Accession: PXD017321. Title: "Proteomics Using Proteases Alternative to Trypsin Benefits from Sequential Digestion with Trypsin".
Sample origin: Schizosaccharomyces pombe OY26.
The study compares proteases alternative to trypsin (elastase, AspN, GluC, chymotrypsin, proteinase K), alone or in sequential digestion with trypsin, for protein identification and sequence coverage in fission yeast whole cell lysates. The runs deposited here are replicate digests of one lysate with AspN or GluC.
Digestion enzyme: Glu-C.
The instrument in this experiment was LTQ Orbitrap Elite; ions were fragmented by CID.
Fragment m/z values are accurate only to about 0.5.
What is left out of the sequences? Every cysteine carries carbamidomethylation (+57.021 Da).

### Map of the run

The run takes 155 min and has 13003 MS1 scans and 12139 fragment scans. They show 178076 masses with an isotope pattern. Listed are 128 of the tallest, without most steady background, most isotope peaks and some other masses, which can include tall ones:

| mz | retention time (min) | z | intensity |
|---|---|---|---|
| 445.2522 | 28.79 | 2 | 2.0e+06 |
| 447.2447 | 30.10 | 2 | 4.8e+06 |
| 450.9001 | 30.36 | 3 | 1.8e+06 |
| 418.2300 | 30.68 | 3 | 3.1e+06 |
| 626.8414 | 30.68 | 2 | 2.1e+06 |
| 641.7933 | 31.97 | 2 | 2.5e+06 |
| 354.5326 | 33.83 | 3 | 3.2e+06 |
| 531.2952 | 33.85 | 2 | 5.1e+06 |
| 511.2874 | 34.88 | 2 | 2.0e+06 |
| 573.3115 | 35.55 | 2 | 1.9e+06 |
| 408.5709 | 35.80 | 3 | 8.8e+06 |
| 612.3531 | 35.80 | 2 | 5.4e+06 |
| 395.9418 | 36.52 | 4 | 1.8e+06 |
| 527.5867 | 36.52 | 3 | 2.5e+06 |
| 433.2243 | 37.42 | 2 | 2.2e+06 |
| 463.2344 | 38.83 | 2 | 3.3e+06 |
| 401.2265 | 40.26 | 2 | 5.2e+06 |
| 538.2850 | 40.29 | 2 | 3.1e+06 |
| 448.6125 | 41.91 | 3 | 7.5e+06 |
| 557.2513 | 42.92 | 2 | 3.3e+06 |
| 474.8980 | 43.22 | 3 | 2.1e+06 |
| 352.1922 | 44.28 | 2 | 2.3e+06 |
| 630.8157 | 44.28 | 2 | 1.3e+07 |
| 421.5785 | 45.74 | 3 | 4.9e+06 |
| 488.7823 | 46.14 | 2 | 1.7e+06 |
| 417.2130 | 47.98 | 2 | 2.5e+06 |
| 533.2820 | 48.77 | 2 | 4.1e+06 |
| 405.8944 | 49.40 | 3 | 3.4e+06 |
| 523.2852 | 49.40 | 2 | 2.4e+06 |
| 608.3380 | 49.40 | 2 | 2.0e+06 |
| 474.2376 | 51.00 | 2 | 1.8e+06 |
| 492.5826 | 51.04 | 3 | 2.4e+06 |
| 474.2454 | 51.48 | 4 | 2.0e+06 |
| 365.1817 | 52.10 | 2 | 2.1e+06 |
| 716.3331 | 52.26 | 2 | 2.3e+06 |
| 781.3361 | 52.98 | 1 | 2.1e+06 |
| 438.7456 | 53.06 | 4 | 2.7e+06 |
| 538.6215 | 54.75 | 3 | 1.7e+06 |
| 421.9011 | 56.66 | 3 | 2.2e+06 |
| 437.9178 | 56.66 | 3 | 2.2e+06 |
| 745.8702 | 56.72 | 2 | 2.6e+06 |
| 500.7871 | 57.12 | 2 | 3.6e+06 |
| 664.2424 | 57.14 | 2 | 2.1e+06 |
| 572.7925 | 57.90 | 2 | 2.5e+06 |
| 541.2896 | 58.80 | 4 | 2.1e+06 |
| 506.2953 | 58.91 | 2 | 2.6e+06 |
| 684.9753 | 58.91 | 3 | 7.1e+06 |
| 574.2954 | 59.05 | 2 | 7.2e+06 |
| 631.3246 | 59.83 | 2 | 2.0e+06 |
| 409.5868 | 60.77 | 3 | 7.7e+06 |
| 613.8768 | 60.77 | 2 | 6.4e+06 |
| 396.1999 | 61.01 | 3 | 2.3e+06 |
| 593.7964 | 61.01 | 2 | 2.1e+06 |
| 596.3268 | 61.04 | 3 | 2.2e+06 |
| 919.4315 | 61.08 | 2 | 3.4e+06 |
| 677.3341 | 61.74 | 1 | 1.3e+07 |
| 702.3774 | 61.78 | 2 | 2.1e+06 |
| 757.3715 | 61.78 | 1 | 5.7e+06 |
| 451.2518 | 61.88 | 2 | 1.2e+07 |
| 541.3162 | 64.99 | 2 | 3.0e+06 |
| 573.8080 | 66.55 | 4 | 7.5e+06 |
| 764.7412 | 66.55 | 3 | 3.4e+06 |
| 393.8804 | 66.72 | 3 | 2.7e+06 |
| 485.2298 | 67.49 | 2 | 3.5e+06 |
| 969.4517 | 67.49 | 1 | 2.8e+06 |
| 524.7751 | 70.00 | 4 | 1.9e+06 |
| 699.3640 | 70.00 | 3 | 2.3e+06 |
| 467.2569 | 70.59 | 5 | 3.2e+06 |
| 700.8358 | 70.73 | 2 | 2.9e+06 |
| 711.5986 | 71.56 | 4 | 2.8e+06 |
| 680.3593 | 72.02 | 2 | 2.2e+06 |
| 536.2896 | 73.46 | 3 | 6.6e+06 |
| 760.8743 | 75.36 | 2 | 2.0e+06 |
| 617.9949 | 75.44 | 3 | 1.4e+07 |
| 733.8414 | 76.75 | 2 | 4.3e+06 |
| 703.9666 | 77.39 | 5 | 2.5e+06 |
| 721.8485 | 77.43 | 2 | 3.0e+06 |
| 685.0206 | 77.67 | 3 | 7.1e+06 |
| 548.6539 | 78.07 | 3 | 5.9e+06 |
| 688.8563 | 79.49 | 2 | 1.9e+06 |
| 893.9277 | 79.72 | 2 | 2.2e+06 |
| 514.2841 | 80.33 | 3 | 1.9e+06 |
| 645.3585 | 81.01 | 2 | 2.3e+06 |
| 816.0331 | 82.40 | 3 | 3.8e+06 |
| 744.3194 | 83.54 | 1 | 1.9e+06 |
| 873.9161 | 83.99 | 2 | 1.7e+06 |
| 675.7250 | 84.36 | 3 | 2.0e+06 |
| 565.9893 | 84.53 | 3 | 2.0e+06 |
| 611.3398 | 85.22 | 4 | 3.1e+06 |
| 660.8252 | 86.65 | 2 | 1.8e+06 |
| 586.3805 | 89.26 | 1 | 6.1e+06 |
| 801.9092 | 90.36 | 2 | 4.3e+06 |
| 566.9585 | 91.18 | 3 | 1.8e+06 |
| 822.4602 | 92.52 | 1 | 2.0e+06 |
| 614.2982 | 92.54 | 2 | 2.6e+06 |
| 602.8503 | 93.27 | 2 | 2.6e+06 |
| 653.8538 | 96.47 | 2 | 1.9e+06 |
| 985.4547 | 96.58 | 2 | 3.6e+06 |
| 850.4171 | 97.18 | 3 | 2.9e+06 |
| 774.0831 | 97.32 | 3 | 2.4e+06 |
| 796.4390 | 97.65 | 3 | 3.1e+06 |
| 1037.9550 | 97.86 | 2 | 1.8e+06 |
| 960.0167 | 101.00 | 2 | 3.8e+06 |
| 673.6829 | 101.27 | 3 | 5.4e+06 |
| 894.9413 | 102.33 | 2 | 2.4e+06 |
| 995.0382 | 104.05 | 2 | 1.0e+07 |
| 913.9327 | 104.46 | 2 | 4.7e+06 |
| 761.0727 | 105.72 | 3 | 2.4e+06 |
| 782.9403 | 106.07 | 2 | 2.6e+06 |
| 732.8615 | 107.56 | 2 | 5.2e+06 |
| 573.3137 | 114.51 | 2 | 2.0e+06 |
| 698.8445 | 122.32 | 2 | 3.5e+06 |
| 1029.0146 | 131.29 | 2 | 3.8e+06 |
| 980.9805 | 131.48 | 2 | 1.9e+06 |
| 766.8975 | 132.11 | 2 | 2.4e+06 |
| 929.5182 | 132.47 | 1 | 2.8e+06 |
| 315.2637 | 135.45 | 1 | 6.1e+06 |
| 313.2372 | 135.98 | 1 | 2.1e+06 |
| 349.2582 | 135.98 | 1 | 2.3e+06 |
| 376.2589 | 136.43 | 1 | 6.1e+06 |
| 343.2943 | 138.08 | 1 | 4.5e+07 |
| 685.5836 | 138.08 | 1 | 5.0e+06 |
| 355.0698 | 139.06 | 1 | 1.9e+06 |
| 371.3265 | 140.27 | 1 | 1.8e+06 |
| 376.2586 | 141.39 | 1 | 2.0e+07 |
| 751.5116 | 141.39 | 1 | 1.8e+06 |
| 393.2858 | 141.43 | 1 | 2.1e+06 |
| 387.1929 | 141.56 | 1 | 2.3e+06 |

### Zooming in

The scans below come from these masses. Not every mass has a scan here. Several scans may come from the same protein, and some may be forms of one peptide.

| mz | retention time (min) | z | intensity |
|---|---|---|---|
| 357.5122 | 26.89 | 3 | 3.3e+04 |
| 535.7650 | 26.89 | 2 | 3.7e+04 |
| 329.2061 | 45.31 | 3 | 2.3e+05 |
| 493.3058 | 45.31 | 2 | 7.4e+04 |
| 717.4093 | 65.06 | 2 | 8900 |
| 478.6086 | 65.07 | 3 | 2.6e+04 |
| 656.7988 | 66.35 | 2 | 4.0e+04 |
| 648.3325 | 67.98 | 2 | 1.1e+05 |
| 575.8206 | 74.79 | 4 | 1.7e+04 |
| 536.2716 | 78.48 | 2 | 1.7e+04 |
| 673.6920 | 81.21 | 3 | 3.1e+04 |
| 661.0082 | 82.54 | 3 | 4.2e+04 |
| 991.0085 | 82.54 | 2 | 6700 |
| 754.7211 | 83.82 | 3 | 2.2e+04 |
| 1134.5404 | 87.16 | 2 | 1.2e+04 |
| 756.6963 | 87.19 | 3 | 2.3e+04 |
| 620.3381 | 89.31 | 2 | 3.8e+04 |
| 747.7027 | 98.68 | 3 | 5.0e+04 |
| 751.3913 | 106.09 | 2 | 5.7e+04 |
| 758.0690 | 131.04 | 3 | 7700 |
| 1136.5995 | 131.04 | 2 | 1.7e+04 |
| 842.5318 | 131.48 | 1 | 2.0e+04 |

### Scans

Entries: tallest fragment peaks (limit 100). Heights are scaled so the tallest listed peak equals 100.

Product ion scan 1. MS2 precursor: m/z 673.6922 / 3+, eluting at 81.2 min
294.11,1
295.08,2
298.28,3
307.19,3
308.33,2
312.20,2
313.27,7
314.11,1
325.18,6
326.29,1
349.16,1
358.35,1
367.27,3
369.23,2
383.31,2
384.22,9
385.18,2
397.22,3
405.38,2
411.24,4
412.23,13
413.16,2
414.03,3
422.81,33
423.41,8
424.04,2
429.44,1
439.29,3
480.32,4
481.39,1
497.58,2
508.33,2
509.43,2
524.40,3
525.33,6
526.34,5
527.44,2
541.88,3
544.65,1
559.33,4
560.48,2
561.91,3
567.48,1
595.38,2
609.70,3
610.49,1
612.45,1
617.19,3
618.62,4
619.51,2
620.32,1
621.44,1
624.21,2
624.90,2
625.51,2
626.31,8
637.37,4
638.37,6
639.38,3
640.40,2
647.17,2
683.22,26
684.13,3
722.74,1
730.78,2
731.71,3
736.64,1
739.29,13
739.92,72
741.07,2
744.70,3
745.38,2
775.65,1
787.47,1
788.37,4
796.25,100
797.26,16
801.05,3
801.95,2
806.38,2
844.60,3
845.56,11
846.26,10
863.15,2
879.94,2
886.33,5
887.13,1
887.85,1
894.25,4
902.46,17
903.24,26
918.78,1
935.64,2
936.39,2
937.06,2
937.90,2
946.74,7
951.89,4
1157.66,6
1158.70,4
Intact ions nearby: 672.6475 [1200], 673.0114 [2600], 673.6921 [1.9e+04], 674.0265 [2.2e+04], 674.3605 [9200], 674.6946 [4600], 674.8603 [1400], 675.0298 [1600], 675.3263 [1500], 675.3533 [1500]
What each peak is: 844.60 [y7+], 422.81 [y7++], 480.32 [y8++ +D], 561.91 [y9++ +Y], 683.22 [y11++ +NQ], 739.29 [y12++ +L], 796.25 [y13++ +L], 845.56 [y14++ +V], 902.46 [y15++ +N], 312.20 [b3-H2O+], 411.24 [b4-H2O+], 412.23 [b4-NH3+], 637.37 [b6-H2O+], 638.37 [b6-NH3+], 413.16 [b4-NH3+ iso1], 639.38 [b6-NH3+ iso1]
Best candidate: QSNVLLNQYDARVRTLE (99%)
From: Endocytosis protein end4 (end4, Q9P6L5)

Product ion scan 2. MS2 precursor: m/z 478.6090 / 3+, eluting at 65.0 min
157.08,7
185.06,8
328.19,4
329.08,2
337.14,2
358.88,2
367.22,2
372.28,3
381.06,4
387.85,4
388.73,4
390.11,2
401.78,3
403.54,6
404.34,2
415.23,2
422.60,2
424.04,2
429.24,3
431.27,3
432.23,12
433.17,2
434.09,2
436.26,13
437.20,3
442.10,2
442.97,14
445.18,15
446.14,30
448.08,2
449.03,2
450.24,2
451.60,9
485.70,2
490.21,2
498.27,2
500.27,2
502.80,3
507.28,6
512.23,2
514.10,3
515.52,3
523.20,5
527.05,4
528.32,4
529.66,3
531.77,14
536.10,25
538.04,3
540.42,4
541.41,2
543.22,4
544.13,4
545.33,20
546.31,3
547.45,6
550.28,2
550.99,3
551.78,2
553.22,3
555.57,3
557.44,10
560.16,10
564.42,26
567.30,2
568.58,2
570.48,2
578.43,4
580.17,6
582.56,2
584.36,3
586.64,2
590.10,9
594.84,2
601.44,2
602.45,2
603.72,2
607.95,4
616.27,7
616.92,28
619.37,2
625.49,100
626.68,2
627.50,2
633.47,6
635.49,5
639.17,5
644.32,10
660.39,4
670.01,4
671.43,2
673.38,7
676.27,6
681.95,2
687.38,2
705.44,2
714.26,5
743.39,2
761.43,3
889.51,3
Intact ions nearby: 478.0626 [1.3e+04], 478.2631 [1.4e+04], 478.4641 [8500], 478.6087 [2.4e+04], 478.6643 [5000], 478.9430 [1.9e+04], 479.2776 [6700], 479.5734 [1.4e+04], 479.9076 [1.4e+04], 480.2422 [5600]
What each peak is: 432.23 [y3+ +RQE], 545.33 [y4+ +L], 673.38 [y5+ +Q], 590.10 [y9++], 625.49 [y10++ +A], 185.06 [b2+ +AL], 660.39 [b6+], 761.43 [b7+ +T], 889.51 [b8+ +Q], 445.18 [b8++], 644.32 [b11++ +LRQ], 436.26 [b8-H2O++], 433.17 [y3+ iso1], 546.31 [y4+ iso1]
Best candidate: ALAKLYTQLRQE (99%)
From: Endocytosis protein end4 (end4, Q9P6L5)

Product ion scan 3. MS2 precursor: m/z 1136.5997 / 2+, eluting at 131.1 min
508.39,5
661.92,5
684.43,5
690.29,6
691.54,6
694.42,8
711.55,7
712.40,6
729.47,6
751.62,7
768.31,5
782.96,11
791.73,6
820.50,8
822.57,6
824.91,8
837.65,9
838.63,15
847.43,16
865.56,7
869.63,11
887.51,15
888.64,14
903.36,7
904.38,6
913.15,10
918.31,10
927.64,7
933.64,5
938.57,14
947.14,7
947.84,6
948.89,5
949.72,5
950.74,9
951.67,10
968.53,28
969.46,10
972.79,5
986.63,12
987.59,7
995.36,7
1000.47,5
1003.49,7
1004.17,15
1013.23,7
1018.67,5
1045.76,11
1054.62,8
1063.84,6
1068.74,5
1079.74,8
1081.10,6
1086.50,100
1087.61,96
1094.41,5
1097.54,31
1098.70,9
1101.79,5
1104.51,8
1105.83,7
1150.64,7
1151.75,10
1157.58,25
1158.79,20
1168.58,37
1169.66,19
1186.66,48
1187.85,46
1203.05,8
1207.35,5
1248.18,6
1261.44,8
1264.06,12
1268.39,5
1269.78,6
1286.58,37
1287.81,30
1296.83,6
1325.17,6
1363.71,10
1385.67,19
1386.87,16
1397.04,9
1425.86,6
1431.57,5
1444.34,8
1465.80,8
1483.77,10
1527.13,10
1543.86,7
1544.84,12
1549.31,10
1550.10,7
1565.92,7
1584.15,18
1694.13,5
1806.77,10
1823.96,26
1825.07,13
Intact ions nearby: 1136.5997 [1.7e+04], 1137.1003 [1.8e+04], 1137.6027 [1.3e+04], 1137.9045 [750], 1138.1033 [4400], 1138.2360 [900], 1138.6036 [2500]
What each peak is: 690.29 [y7+], 918.31 [y9+ +EV], 1086.50 [y11+ +PA], 1157.58 [y12+ +A], 1286.58 [y13+ +E], 1385.67 [y14+ +V], 1543.86 [y16+ +GT], 729.47 [b7+], 887.51 [b9+ +GT], 986.63 [b10+ +V], 1186.66 [b12+ +EA], 1483.77 [b15+ +PAE], 1823.96 [b19+], 768.31 [b8-H2O+], 968.53 [b10-H2O+], 1097.54 [b11-H2O+], 1168.58 [b12-H2O+], 1465.80 [b15-H2O+], 1565.92 [b16-NH3+], 987.59 [b10+ iso1], 1098.70 [b11-H2O+ iso1], 1169.66 [b12-H2O+ iso1], 1187.85 [b12+ iso1], 1825.07 [b19+ iso1]
Best candidate: SLSQSLLGTVEAPAEVGAISLTE (90%)
From: Probable ADP-ribosylation factor-binding protein C25H2.16c (SPBC25H2.16c, P87157)

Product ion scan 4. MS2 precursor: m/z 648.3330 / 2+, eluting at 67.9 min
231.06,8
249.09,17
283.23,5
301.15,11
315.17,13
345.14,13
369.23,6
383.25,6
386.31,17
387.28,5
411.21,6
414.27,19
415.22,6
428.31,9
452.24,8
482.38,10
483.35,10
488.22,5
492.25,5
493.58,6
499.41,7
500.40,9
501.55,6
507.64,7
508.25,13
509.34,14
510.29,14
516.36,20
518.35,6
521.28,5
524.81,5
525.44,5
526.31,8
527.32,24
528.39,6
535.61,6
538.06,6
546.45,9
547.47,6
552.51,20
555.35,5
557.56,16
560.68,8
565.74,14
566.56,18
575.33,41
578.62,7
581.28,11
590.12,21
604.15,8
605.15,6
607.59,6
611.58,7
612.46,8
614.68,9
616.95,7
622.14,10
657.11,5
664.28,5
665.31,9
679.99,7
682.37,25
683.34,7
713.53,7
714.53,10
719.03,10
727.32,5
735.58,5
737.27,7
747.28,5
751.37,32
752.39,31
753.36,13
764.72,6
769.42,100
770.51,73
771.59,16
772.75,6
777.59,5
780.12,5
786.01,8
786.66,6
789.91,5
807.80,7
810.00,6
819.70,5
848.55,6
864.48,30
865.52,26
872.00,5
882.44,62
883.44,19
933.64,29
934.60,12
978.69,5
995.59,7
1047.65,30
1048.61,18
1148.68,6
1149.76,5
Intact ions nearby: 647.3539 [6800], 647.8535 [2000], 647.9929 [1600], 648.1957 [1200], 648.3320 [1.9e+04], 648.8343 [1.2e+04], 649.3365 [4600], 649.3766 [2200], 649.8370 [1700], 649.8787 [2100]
What each peak is: 249.09 [y2+ +TE], 526.31 [y4+ +YN], 682.37 [y5+ +R], 769.42 [y6+ +S], 882.44 [y7+ +L], 995.59 [y8+ +L], 555.35 [y9++ +N], 301.15 [b3+ +VSN], 414.27 [b4+ +L], 527.32 [b5+ +L], 933.64 [b8+ +SRY], 1047.65 [b9+ +N], 1148.68 [b10+ +T], 345.14 [y3-H2O+], 508.25 [y4-H2O+], 664.28 [y5-H2O+], 665.31 [y5-NH3+], 283.23 [b3-H2O+], 509.34 [b5-H2O+], 510.29 [b5-NH3+], 386.31 [a4+], 499.41 [a5+], 415.22 [b4+ iso1], 528.39 [b5+ iso1], 683.34 [y5+ iso1], 883.44 [y7+ iso1], 934.60 [b8+ iso1], 1048.61 [b9+ iso1], 1149.76 [b10+ iso1]
Best candidate: VSNLLSRYNTE (99%)
From: Endocytosis protein end4 (end4, Q9P6L5)

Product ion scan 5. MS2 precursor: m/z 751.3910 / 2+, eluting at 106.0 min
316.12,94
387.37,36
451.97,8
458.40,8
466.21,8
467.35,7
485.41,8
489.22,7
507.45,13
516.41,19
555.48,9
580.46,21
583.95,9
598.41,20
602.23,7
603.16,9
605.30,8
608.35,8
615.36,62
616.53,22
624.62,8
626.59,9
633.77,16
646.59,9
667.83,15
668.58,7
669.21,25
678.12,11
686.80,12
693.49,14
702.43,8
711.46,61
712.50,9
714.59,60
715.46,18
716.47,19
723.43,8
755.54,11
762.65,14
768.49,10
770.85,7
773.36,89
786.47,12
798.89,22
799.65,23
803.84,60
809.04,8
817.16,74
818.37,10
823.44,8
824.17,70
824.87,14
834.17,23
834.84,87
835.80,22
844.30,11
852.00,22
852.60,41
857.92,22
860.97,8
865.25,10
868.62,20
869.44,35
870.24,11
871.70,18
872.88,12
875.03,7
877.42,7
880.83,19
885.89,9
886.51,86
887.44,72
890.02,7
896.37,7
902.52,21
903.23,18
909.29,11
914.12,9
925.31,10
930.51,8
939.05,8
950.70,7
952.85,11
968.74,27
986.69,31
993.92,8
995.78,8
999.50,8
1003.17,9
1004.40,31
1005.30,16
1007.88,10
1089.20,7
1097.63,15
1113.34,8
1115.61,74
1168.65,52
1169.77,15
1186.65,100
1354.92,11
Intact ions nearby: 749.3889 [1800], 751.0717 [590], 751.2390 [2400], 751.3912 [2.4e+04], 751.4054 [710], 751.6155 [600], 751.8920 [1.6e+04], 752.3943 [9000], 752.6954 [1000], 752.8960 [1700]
Compared with scan 3, the neutral mass is about 770.42 Da lighter. Recurring here: that scan's b10+ and b12+. Moved by the same mass: that scan's y11+ to 316.12 (y3+ here), y12+ to 387.37 (y4+ here), y14+ to 615.36 (y6+ here), y16+ to 773.36 (y8+ here).
What each peak is: 316.12 [y3+ +PAE], 387.37 [y4+ +A], 615.36 [y6+ +VE], 716.47 [y7+ +T], 773.36 [y8+ +G], 886.51 [y9+ +L], 999.50 [y10+ +L], 786.47 [b8+], 986.69 [b10+ +TV], 1115.61 [b11+ +E], 1186.65 [b12+ +A], 598.41 [b6-H2O+], 711.46 [b7-H2O+], 768.49 [b8-H2O+], 1097.63 [b11-H2O+], 1168.65 [b12-H2O+], 616.53 [y6+ iso1], 712.50 [b7-H2O+ iso1], 1169.77 [b12-H2O+ iso1]
Best candidate: SLSQSLLGTVEAPAE (99%)
From: Probable ADP-ribosylation factor-binding protein C25H2.16c (SPBC25H2.16c, P87157)

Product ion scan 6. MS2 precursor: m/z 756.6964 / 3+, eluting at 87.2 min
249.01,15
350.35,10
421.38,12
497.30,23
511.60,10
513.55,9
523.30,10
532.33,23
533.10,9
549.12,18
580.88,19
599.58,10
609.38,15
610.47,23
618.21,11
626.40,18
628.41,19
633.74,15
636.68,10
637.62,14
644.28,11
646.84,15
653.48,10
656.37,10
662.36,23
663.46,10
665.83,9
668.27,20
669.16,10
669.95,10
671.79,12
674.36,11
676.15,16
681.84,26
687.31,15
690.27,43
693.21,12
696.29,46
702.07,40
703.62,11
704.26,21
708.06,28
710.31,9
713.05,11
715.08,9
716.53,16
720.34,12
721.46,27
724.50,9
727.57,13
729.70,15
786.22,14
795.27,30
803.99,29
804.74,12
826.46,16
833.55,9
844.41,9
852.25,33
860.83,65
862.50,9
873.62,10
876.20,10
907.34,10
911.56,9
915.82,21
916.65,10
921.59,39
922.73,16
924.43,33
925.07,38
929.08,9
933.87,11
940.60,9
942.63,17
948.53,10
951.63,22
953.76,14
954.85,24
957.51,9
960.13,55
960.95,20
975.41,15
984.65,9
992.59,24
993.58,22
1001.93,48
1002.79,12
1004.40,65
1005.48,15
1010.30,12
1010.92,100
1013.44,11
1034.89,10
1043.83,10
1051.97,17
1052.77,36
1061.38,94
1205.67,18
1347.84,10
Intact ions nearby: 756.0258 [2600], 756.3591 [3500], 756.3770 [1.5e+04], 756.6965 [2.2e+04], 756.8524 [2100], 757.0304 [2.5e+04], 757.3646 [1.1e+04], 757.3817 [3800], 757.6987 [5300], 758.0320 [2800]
What each peak is: 249.01 [y2+ +TE], 350.35 [y3+ +T], 421.38 [y4+ +A], 662.36 [y6+ +LQ], 862.50 [y8+ +SL], 1205.67 [y11+ +DNN], 1347.84 [y13+ +AA], 721.46 [b7+], 921.59 [b9+ +TV], 992.59 [b10+ +A], 646.84 [b13++ +ADN], 803.99 [b16++ +NSL], 860.83 [b17++ +L], 924.43 [b18++ +Q], 960.13 [b19++ +A], 1010.92 [b20++ +T], 1061.38 [b21++ +T], 532.33 [b11++ or y5-NH3+], 704.26 [b14++ or b7-NH3+], 975.41 [y19++ or b10-NH3+], 663.46 [y6+ iso1], 922.73 [b9+ iso1]
Best candidate: GDFSSARTVAADNNSLLQATTE (99%)
From: Probable ADP-ribosylation factor-binding protein C25H2.16c (SPBC25H2.16c, P87157)

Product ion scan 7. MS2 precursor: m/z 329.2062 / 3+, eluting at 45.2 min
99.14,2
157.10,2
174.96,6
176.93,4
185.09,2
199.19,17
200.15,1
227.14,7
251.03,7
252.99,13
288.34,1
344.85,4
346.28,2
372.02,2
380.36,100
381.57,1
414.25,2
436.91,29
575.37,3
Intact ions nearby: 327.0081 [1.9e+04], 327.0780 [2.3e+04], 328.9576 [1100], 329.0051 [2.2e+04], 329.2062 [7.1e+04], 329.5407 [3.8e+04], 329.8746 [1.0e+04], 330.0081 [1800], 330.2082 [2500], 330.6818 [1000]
What each peak is: 346.28 [y3+ +KKA], 575.37 [y5+ +ND], 344.85 [y6++ +I], 380.36 [y7++ +A], 436.91 [y8++ +L], 227.14 [b2+ +LL], 199.19 [a2+]
Best candidate: LLAINDKKA (99%)
From: Peptidyl-prolyl cis-trans isomerase (fkh1, O42993)

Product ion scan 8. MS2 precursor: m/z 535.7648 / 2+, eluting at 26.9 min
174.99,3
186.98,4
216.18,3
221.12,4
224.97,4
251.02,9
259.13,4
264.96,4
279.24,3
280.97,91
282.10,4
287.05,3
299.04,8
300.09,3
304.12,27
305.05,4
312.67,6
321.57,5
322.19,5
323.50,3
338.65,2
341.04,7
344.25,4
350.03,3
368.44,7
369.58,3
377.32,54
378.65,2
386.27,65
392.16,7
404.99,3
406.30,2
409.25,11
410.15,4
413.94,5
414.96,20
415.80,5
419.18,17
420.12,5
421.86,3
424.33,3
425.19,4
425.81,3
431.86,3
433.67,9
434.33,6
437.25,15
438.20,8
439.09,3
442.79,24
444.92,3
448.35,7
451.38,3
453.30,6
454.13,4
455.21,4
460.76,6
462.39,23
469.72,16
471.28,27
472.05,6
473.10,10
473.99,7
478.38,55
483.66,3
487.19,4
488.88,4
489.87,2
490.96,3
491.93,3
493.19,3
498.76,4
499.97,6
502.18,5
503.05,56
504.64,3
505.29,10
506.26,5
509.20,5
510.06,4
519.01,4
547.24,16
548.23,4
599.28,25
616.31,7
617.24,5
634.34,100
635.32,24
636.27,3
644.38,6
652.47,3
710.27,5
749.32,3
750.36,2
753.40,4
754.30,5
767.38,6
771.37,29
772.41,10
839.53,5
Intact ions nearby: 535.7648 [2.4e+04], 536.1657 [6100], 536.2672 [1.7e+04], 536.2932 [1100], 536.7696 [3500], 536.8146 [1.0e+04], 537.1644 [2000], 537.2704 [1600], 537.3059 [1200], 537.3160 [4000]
What each peak is: 304.12 [y2+ +RE], 419.18 [y3+ +D], 547.24 [y4+ +K], 634.34 [y5+ +S], 771.37 [y6+ +H], 386.27 [y6++], 442.79 [y7++ +L], 478.38 [y8++ +A], 186.98 [b2+ +DA], 437.25 [b4+ +LH], 767.38 [b7+ +SKD], 462.39 [b8++ +R], 616.31 [y5-H2O+], 753.40 [y6-H2O+], 754.30 [y6-NH3+], 377.32 [y6-H2O++], 749.32 [b7-H2O+], 409.25 [a4+], 420.12 [y3+ iso1], 548.23 [y4+ iso1], 772.41 [y6+ iso1]
Best candidate: DALHSKDRE (99%)
From: Endocytosis protein end4 (end4, Q9P6L5)

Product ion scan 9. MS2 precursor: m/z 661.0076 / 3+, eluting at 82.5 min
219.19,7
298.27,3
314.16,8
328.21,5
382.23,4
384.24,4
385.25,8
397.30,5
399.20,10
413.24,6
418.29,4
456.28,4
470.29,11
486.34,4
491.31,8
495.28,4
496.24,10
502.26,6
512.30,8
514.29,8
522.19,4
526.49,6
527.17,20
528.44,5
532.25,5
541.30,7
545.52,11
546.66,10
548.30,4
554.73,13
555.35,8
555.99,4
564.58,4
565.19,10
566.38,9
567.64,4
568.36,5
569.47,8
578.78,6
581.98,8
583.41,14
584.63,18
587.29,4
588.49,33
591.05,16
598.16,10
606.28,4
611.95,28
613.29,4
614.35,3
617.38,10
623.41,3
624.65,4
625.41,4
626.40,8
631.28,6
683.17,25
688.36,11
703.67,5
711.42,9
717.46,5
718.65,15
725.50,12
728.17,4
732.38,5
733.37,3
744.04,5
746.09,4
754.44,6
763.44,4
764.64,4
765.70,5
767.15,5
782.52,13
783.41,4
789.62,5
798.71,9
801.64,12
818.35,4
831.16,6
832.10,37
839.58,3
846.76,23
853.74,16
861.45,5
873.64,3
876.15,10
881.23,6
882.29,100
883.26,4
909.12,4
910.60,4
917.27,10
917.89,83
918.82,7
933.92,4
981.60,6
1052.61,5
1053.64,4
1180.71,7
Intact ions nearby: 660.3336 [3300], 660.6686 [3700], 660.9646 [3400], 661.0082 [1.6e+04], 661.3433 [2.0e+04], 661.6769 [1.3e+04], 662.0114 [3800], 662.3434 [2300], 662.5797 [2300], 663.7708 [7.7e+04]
What each peak is: 219.19 [y2+ +AE], 418.29 [y4+ +QA], 617.38 [y6+ +AQ], 688.36 [y7+ +A], 801.64 [y8+ +L], 384.24 [b4+], 512.30 [b5+ +Q], 583.41 [b6+ +A], 725.50 [b8+ +AA], 853.74 [b9+ +Q], 981.60 [b10+ +Q], 491.31 [b10++], 1052.61 [b11+ +A], 527.17 [b11++], 1180.71 [b12+ +Q], 591.05 [b12++], 683.17 [b14++ +LA], 718.65 [b15++ +A], 782.52 [b16++ +Q], 846.76 [b17++ +Q], 882.29 [b18++ +A], 917.89 [b19++ +A], 555.35 [a6+], 1053.64 [b11+ iso1]
Best candidate: LAAQQAAAQQAQLAAQQAAE (90%)
From: Endocytosis protein end4 (end4, Q9P6L5)

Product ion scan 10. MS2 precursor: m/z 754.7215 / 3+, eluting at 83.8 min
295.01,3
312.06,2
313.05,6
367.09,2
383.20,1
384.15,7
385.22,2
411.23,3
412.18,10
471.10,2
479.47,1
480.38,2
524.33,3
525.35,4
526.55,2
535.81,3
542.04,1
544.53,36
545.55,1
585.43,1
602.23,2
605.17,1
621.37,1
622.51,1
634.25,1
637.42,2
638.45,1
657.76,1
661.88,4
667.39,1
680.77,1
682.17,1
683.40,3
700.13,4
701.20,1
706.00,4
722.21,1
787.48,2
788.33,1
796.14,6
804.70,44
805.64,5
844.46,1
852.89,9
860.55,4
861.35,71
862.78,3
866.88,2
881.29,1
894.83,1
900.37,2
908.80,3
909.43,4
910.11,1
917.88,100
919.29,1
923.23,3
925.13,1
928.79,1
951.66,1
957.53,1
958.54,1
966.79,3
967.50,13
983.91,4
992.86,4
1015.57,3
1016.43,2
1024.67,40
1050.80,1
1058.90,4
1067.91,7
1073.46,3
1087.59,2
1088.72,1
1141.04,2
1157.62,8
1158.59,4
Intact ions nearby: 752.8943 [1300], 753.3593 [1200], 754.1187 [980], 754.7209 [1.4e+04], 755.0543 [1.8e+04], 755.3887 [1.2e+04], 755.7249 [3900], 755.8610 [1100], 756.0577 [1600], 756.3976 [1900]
Compared with scan 1, the neutral mass is about 243.09 Da heavier. Moved by the same mass, divided by the ion's charge: scan 1's y7++ to 544.53 (y9++ here), y11++ to 804.70 (y13++ here), y13++ to 917.88 (y15++ here), y14++ to 967.50 (y16++ here).
What each peak is: 860.55 [y7+], 544.53 [y9++ +AR], 804.70 [y13++], 861.35 [y14++ +L], 917.88 [y15++ +L], 967.50 [y16++ +V], 852.89 [y14-NH3++], 312.06 [b3-H2O+], 313.05 [b3-NH3+], 411.23 [b4-H2O+], 412.18 [b4-NH3+], 524.33 [b5-H2O+], 525.35 [b5-NH3+], 1157.62 [b10-H2O+]
Best candidate: QSNVLLNQYDARVRTLENE (99%)
From: Endocytosis protein end4 (end4, Q9P6L5)

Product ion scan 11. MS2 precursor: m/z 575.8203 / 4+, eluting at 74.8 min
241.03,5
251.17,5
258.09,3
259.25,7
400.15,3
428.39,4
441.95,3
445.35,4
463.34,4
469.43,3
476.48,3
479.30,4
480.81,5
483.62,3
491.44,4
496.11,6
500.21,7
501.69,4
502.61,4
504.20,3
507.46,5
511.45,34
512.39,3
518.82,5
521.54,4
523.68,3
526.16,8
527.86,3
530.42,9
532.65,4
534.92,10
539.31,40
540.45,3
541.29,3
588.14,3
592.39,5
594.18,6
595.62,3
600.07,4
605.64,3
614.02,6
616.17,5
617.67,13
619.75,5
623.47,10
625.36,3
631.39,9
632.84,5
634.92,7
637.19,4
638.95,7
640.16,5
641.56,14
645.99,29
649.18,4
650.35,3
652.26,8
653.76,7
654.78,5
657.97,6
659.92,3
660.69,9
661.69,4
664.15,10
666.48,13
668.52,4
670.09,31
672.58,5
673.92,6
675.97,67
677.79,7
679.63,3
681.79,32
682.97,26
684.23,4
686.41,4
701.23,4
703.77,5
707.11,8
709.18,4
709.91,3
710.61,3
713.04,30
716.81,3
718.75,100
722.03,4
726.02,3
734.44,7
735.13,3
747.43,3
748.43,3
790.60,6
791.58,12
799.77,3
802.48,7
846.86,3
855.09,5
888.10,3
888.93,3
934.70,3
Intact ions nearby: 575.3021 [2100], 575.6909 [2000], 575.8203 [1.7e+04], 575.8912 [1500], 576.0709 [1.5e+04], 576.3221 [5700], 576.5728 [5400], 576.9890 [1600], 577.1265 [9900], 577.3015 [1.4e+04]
What each peak is: 645.99 [y17+++], 251.17 [b2+ +HL], 479.30 [b4+ +DL], 623.47 [b16+++], 652.26 [b17+++ +S], 675.97 [b18+++ +A], 718.75 [b19+++ +Q]
Best candidate: HLDLLSKYKQIQLKASSAQE (99%)
From: Endocytosis protein end4 (end4, Q9P6L5)

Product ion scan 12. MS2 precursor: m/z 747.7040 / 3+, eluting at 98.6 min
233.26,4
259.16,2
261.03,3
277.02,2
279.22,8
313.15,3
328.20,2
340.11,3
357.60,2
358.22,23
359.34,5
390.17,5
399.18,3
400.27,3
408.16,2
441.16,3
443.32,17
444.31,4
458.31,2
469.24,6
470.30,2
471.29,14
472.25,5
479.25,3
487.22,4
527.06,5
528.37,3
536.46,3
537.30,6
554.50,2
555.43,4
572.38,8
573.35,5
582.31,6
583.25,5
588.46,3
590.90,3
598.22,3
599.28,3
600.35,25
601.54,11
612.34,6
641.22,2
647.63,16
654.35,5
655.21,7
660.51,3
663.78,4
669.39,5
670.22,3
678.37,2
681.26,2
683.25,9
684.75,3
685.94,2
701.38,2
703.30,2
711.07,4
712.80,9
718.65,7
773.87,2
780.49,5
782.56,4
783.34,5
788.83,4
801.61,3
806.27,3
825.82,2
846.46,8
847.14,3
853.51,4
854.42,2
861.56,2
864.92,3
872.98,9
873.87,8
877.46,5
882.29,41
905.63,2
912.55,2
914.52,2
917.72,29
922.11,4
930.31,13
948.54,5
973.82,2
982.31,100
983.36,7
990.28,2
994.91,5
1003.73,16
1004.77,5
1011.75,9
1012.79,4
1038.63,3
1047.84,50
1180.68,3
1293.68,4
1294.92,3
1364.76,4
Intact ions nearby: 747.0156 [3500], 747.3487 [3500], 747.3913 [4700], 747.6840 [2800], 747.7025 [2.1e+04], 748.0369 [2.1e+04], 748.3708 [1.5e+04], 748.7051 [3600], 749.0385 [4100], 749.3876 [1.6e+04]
Against scan 9, the neutral mass is about 260.09 Da heavier. Recurring here: that scan's b9+, b12+, b14++, b17++, b18++ and b19++. Shifted by that mass: scan 9's y2+ to 479.25 (y4+ here), y4+ to 678.37 (y6+ here), y6+ to 877.46 (y8+ here), y7+ to 948.54 (y9+ here).
What each peak is: 279.22 [y2+ +ME], 408.16 [y3+ +E], 479.25 [y4+ +A], 678.37 [y6+ +QA], 806.27 [y7+ +Q], 877.46 [y8+ +A], 948.54 [y9+ +A], 654.35 [b7+], 853.51 [b9+ +AQ], 1180.68 [b12+ +QAQ], 1293.68 [b13+ +L], 647.63 [b13++], 1364.76 [b14+ +A], 683.25 [b14++], 846.46 [b17++ +AQQ], 882.29 [b18++ +A], 917.72 [b19++ +A], 982.31 [b20++ +E], 1047.84 [b21++ +M], 390.17 [y3-H2O+], 930.31 [y9-H2O+], 872.98 [b18-H2O++], 854.42 [b9+ iso1]
Best candidate: LAAQQAAAQQAQLAAQQAAEME (90%)
From: Endocytosis protein end4 (end4, Q9P6L5)

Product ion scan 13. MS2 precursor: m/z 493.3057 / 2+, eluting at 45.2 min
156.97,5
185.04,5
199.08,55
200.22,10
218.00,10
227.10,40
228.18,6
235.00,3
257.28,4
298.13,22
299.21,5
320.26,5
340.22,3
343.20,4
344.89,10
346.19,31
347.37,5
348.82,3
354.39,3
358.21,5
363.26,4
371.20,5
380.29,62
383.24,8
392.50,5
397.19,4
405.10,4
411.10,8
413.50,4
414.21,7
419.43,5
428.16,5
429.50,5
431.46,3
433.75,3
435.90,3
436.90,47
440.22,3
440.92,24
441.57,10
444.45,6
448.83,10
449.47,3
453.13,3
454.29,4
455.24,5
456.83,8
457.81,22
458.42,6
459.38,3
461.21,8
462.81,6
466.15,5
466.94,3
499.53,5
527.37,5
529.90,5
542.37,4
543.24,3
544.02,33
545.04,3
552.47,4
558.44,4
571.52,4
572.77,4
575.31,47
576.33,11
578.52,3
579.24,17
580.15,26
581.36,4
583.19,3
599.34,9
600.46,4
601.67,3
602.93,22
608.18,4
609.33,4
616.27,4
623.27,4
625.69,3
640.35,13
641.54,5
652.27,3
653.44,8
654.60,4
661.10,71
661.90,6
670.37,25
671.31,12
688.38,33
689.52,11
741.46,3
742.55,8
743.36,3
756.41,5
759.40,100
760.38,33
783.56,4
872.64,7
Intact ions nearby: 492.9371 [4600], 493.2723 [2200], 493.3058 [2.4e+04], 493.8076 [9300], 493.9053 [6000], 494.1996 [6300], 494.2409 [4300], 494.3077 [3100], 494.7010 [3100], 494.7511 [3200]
The same neutral mass as scan 7, in a different charge state and at about the same time. Shared peaks include scan 7's b2+, y3+, y5+, y6++, y7++ and y8++.
What each peak is: 218.00 [y2+ +KA], 346.19 [y3+ +K], 461.21 [y4+ +D], 575.31 [y5+ +N], 688.38 [y6+ +I], 344.89 [y6++], 759.40 [y7+ +A], 380.29 [y7++], 436.90 [y8++ +L], 227.10 [b2+ +LL], 298.13 [b3+ +A], 640.35 [b6+ +IND], 448.83 [b8++ +KK], 670.37 [y6-H2O+], 623.27 [b6-NH3+], 199.08 [a2+], 576.33 [y5+ iso1], 641.54 [b6+ iso1], 689.52 [y6+ iso1], 760.38 [y7+ iso1]
Best candidate: LLAINDKKA (99%)
From: Peptidyl-prolyl cis-trans isomerase (fkh1, O42993)

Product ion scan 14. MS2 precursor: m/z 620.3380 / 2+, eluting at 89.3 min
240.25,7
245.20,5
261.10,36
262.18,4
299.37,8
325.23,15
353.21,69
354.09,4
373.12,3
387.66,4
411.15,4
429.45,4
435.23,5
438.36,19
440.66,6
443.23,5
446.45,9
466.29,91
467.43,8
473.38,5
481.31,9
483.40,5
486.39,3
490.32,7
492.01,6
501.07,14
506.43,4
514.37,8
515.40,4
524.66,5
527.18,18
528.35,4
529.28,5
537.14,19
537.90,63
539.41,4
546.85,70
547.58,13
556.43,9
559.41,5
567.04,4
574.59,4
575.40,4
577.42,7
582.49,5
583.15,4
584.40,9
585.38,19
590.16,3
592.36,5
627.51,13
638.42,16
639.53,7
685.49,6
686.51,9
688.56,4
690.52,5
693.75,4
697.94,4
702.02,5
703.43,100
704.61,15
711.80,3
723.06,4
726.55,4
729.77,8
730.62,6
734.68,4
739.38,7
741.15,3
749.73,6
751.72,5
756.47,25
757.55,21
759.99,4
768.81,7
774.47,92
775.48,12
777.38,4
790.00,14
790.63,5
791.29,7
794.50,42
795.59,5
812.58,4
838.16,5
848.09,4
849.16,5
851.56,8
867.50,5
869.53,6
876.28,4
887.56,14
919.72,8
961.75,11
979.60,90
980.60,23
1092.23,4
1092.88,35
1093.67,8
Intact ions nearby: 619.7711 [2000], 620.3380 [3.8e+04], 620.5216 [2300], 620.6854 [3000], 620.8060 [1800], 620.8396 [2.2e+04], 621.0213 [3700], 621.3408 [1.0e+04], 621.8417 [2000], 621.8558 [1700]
What each peak is: 261.10 [y2+ +LE], 446.45 [y4+ +GQ], 703.43 [y6+ +TR], 774.47 [y7+ +A], 887.56 [y8+ +L], 501.07 [y9++ +L], 240.25 [b2+ +[-17.0265]-QQ], 353.21 [b3+ +L], 466.29 [b4+ +L], 638.42 [b6+ +AT], 794.50 [b7+ +R], 851.56 [b8+ +G], 979.60 [b9+ +Q], 546.85 [b10++ +L], 584.40 [y5-H2O+], 585.38 [y5-NH3+], 685.49 [y6-H2O+], 756.47 [y7-H2O+], 869.53 [y8-H2O+], 325.23 [a3+], 438.36 [a4+], 354.09 [b3+ iso1], 467.43 [b4+ iso1], 639.53 [b6+ iso1], 704.61 [y6+ iso1], 775.48 [y7+ iso1], 795.59 [b7+ iso1], 980.60 [b9+ iso1]
Best candidate: [-17.0265]-QQLLATRGQLE (99%)
From: Endocytosis protein end4 (end4, Q9P6L5)

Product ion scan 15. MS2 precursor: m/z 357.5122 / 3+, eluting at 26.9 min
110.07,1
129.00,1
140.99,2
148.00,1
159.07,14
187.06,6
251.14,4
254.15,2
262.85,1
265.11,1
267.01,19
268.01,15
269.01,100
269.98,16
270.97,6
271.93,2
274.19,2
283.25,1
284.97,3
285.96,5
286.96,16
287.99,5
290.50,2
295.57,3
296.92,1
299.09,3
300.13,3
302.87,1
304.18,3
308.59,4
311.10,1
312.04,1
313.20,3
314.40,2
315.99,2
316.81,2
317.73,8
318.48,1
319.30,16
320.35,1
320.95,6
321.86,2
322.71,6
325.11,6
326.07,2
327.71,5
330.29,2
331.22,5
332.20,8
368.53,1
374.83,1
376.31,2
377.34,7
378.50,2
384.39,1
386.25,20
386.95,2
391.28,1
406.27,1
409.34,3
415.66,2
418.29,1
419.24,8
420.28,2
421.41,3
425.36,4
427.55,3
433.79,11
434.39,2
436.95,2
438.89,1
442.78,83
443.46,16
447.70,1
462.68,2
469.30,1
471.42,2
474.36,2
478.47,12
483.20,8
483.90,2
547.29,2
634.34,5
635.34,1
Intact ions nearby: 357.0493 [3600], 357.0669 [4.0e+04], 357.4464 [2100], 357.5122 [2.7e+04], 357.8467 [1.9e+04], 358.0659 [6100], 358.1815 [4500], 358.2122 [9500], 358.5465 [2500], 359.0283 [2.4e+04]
Same neutral mass as scan 8, at another charge and at about the same time. Shared peaks include scan 8's b2+, y2+, y6++, y7++ and y8++.
What each peak is: 304.18 [y2+ +RE], 274.19 [y4++ +KD], 386.25 [y6++ +HS], 442.78 [y7++ +L], 478.47 [y8++ +A], 319.30 [y8+++], 187.06 [b2+ +DA], 433.79 [y7-H2O++], 159.07 [a2+], 317.73 [y5++ or b6-H2O++]
Best candidate: DALHSKDRE (99%)
From: Endocytosis protein end4 (end4, Q9P6L5)

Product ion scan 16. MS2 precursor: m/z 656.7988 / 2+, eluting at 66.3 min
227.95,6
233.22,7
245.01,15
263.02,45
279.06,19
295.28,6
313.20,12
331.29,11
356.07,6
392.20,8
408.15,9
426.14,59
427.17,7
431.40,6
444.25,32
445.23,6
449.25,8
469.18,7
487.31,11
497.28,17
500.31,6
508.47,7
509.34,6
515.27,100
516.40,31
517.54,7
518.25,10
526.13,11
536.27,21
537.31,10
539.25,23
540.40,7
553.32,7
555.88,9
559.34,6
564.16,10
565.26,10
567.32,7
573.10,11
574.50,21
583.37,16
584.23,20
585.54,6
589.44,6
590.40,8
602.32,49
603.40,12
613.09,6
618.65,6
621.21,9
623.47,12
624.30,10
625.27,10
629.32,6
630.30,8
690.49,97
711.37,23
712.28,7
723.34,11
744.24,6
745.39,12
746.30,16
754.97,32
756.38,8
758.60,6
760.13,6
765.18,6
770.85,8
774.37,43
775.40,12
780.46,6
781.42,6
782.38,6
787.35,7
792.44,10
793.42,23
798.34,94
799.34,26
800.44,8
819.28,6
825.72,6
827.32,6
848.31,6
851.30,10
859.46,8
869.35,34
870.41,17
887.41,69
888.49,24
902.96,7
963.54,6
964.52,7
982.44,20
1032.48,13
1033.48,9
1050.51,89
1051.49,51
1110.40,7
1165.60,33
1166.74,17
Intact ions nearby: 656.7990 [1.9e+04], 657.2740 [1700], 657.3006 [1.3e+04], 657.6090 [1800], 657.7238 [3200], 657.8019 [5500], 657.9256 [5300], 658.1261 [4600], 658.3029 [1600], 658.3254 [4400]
What each peak is: 263.02 [y2+ +DE], 426.14 [y3+ +Y], 539.25 [y4+ +L], 711.37 [y6+ +GD], 798.34 [y7+ +S], 869.35 [y8+ +A], 982.44 [y9+ +L], 555.88 [y10++ +K], 331.29 [b3+ +SDK], 444.25 [b4+ +L], 515.27 [b5+ +A], 602.32 [b6+ +S], 774.37 [b8+ +GD], 887.41 [b9+ +L], 1050.51 [b10+ +Y], 1165.60 [b11+ +D], 408.15 [y3-H2O+], 964.52 [y9-H2O+], 313.20 [b3-H2O+], 497.28 [b5-H2O+], 584.23 [b6-H2O+], 756.38 [b8-H2O+], 1032.48 [b10-H2O+], 487.31 [a5+], 859.46 [a9+], 445.23 [b4+ iso1], 516.40 [b5+ iso1], 540.40 [y4+ iso1], 603.40 [b6+ iso1], 712.28 [y6+ iso1], 775.40 [b8+ iso1], 799.34 [y7+ iso1], 888.49 [b9+ iso1], 1051.49 [b10+ iso1], 1166.74 [b11+ iso1]
Best candidate: SDKLASGDLYDE (99%)
From: Probable ADP-ribosylation factor-binding protein C25H2.16c (SPBC25H2.16c, P87157)

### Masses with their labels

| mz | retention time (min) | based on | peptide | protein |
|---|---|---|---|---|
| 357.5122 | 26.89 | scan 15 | DALHSKDRE | end4 |
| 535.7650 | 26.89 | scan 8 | DALHSKDRE | end4 |
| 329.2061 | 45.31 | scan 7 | LLAINDKKA | fkh1 |
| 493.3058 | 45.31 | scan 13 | LLAINDKKA | fkh1 |
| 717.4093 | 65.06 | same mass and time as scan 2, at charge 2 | ALAKLYTQLRQE | end4 |
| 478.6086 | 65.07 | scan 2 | ALAKLYTQLRQE | end4 |
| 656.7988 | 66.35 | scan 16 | SDKLASGDLYDE | SPBC25H2.16c |
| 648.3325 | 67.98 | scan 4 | VSNLLSRYNTE | end4 |
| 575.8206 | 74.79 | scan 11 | HLDLLSKYKQIQLKASSAQE | end4 |
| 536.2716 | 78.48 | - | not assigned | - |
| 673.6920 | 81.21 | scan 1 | QSNVLLNQYDARVRTLE | end4 |
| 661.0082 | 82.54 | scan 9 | LAAQQAAAQQAQLAAQQAAE | end4 |
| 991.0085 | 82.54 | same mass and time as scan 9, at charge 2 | LAAQQAAAQQAQLAAQQAAE | end4 |
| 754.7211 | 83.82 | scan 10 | QSNVLLNQYDARVRTLENE | end4 |
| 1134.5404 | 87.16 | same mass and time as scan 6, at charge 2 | GDFSSARTVAADNNSLLQATTE | SPBC25H2.16c |
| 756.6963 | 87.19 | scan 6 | GDFSSARTVAADNNSLLQATTE | SPBC25H2.16c |
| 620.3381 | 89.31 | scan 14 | [-17.0265]-QQLLATRGQLE | end4 |
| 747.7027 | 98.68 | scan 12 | LAAQQAAAQQAQLAAQQAAEME | end4 |
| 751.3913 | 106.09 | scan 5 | SLSQSLLGTVEAPAE | SPBC25H2.16c |
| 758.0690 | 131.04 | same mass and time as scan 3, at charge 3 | SLSQSLLGTVEAPAEVGAISLTE | SPBC25H2.16c |
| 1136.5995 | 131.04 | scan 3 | SLSQSLLGTVEAPAEVGAISLTE | SPBC25H2.16c |
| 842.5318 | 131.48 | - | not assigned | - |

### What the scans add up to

- Scans 1, 2, 4, 8, 9, 10, 11, 12, 14 and 15: 9 peptides of Endocytosis protein end4 (end4, Q9P6L5). These scans cover residues 359-380, 429-458, 493-524, 593-603 and 609-617 of its 1102 residues.
- Scans 3, 5, 6 and 16: 4 peptides of Probable ADP-ribosylation factor-binding protein C25H2.16c (SPBC25H2.16c, P87157). These scans cover residues 246-257, 306-327 and 379-401 of its 533 residues.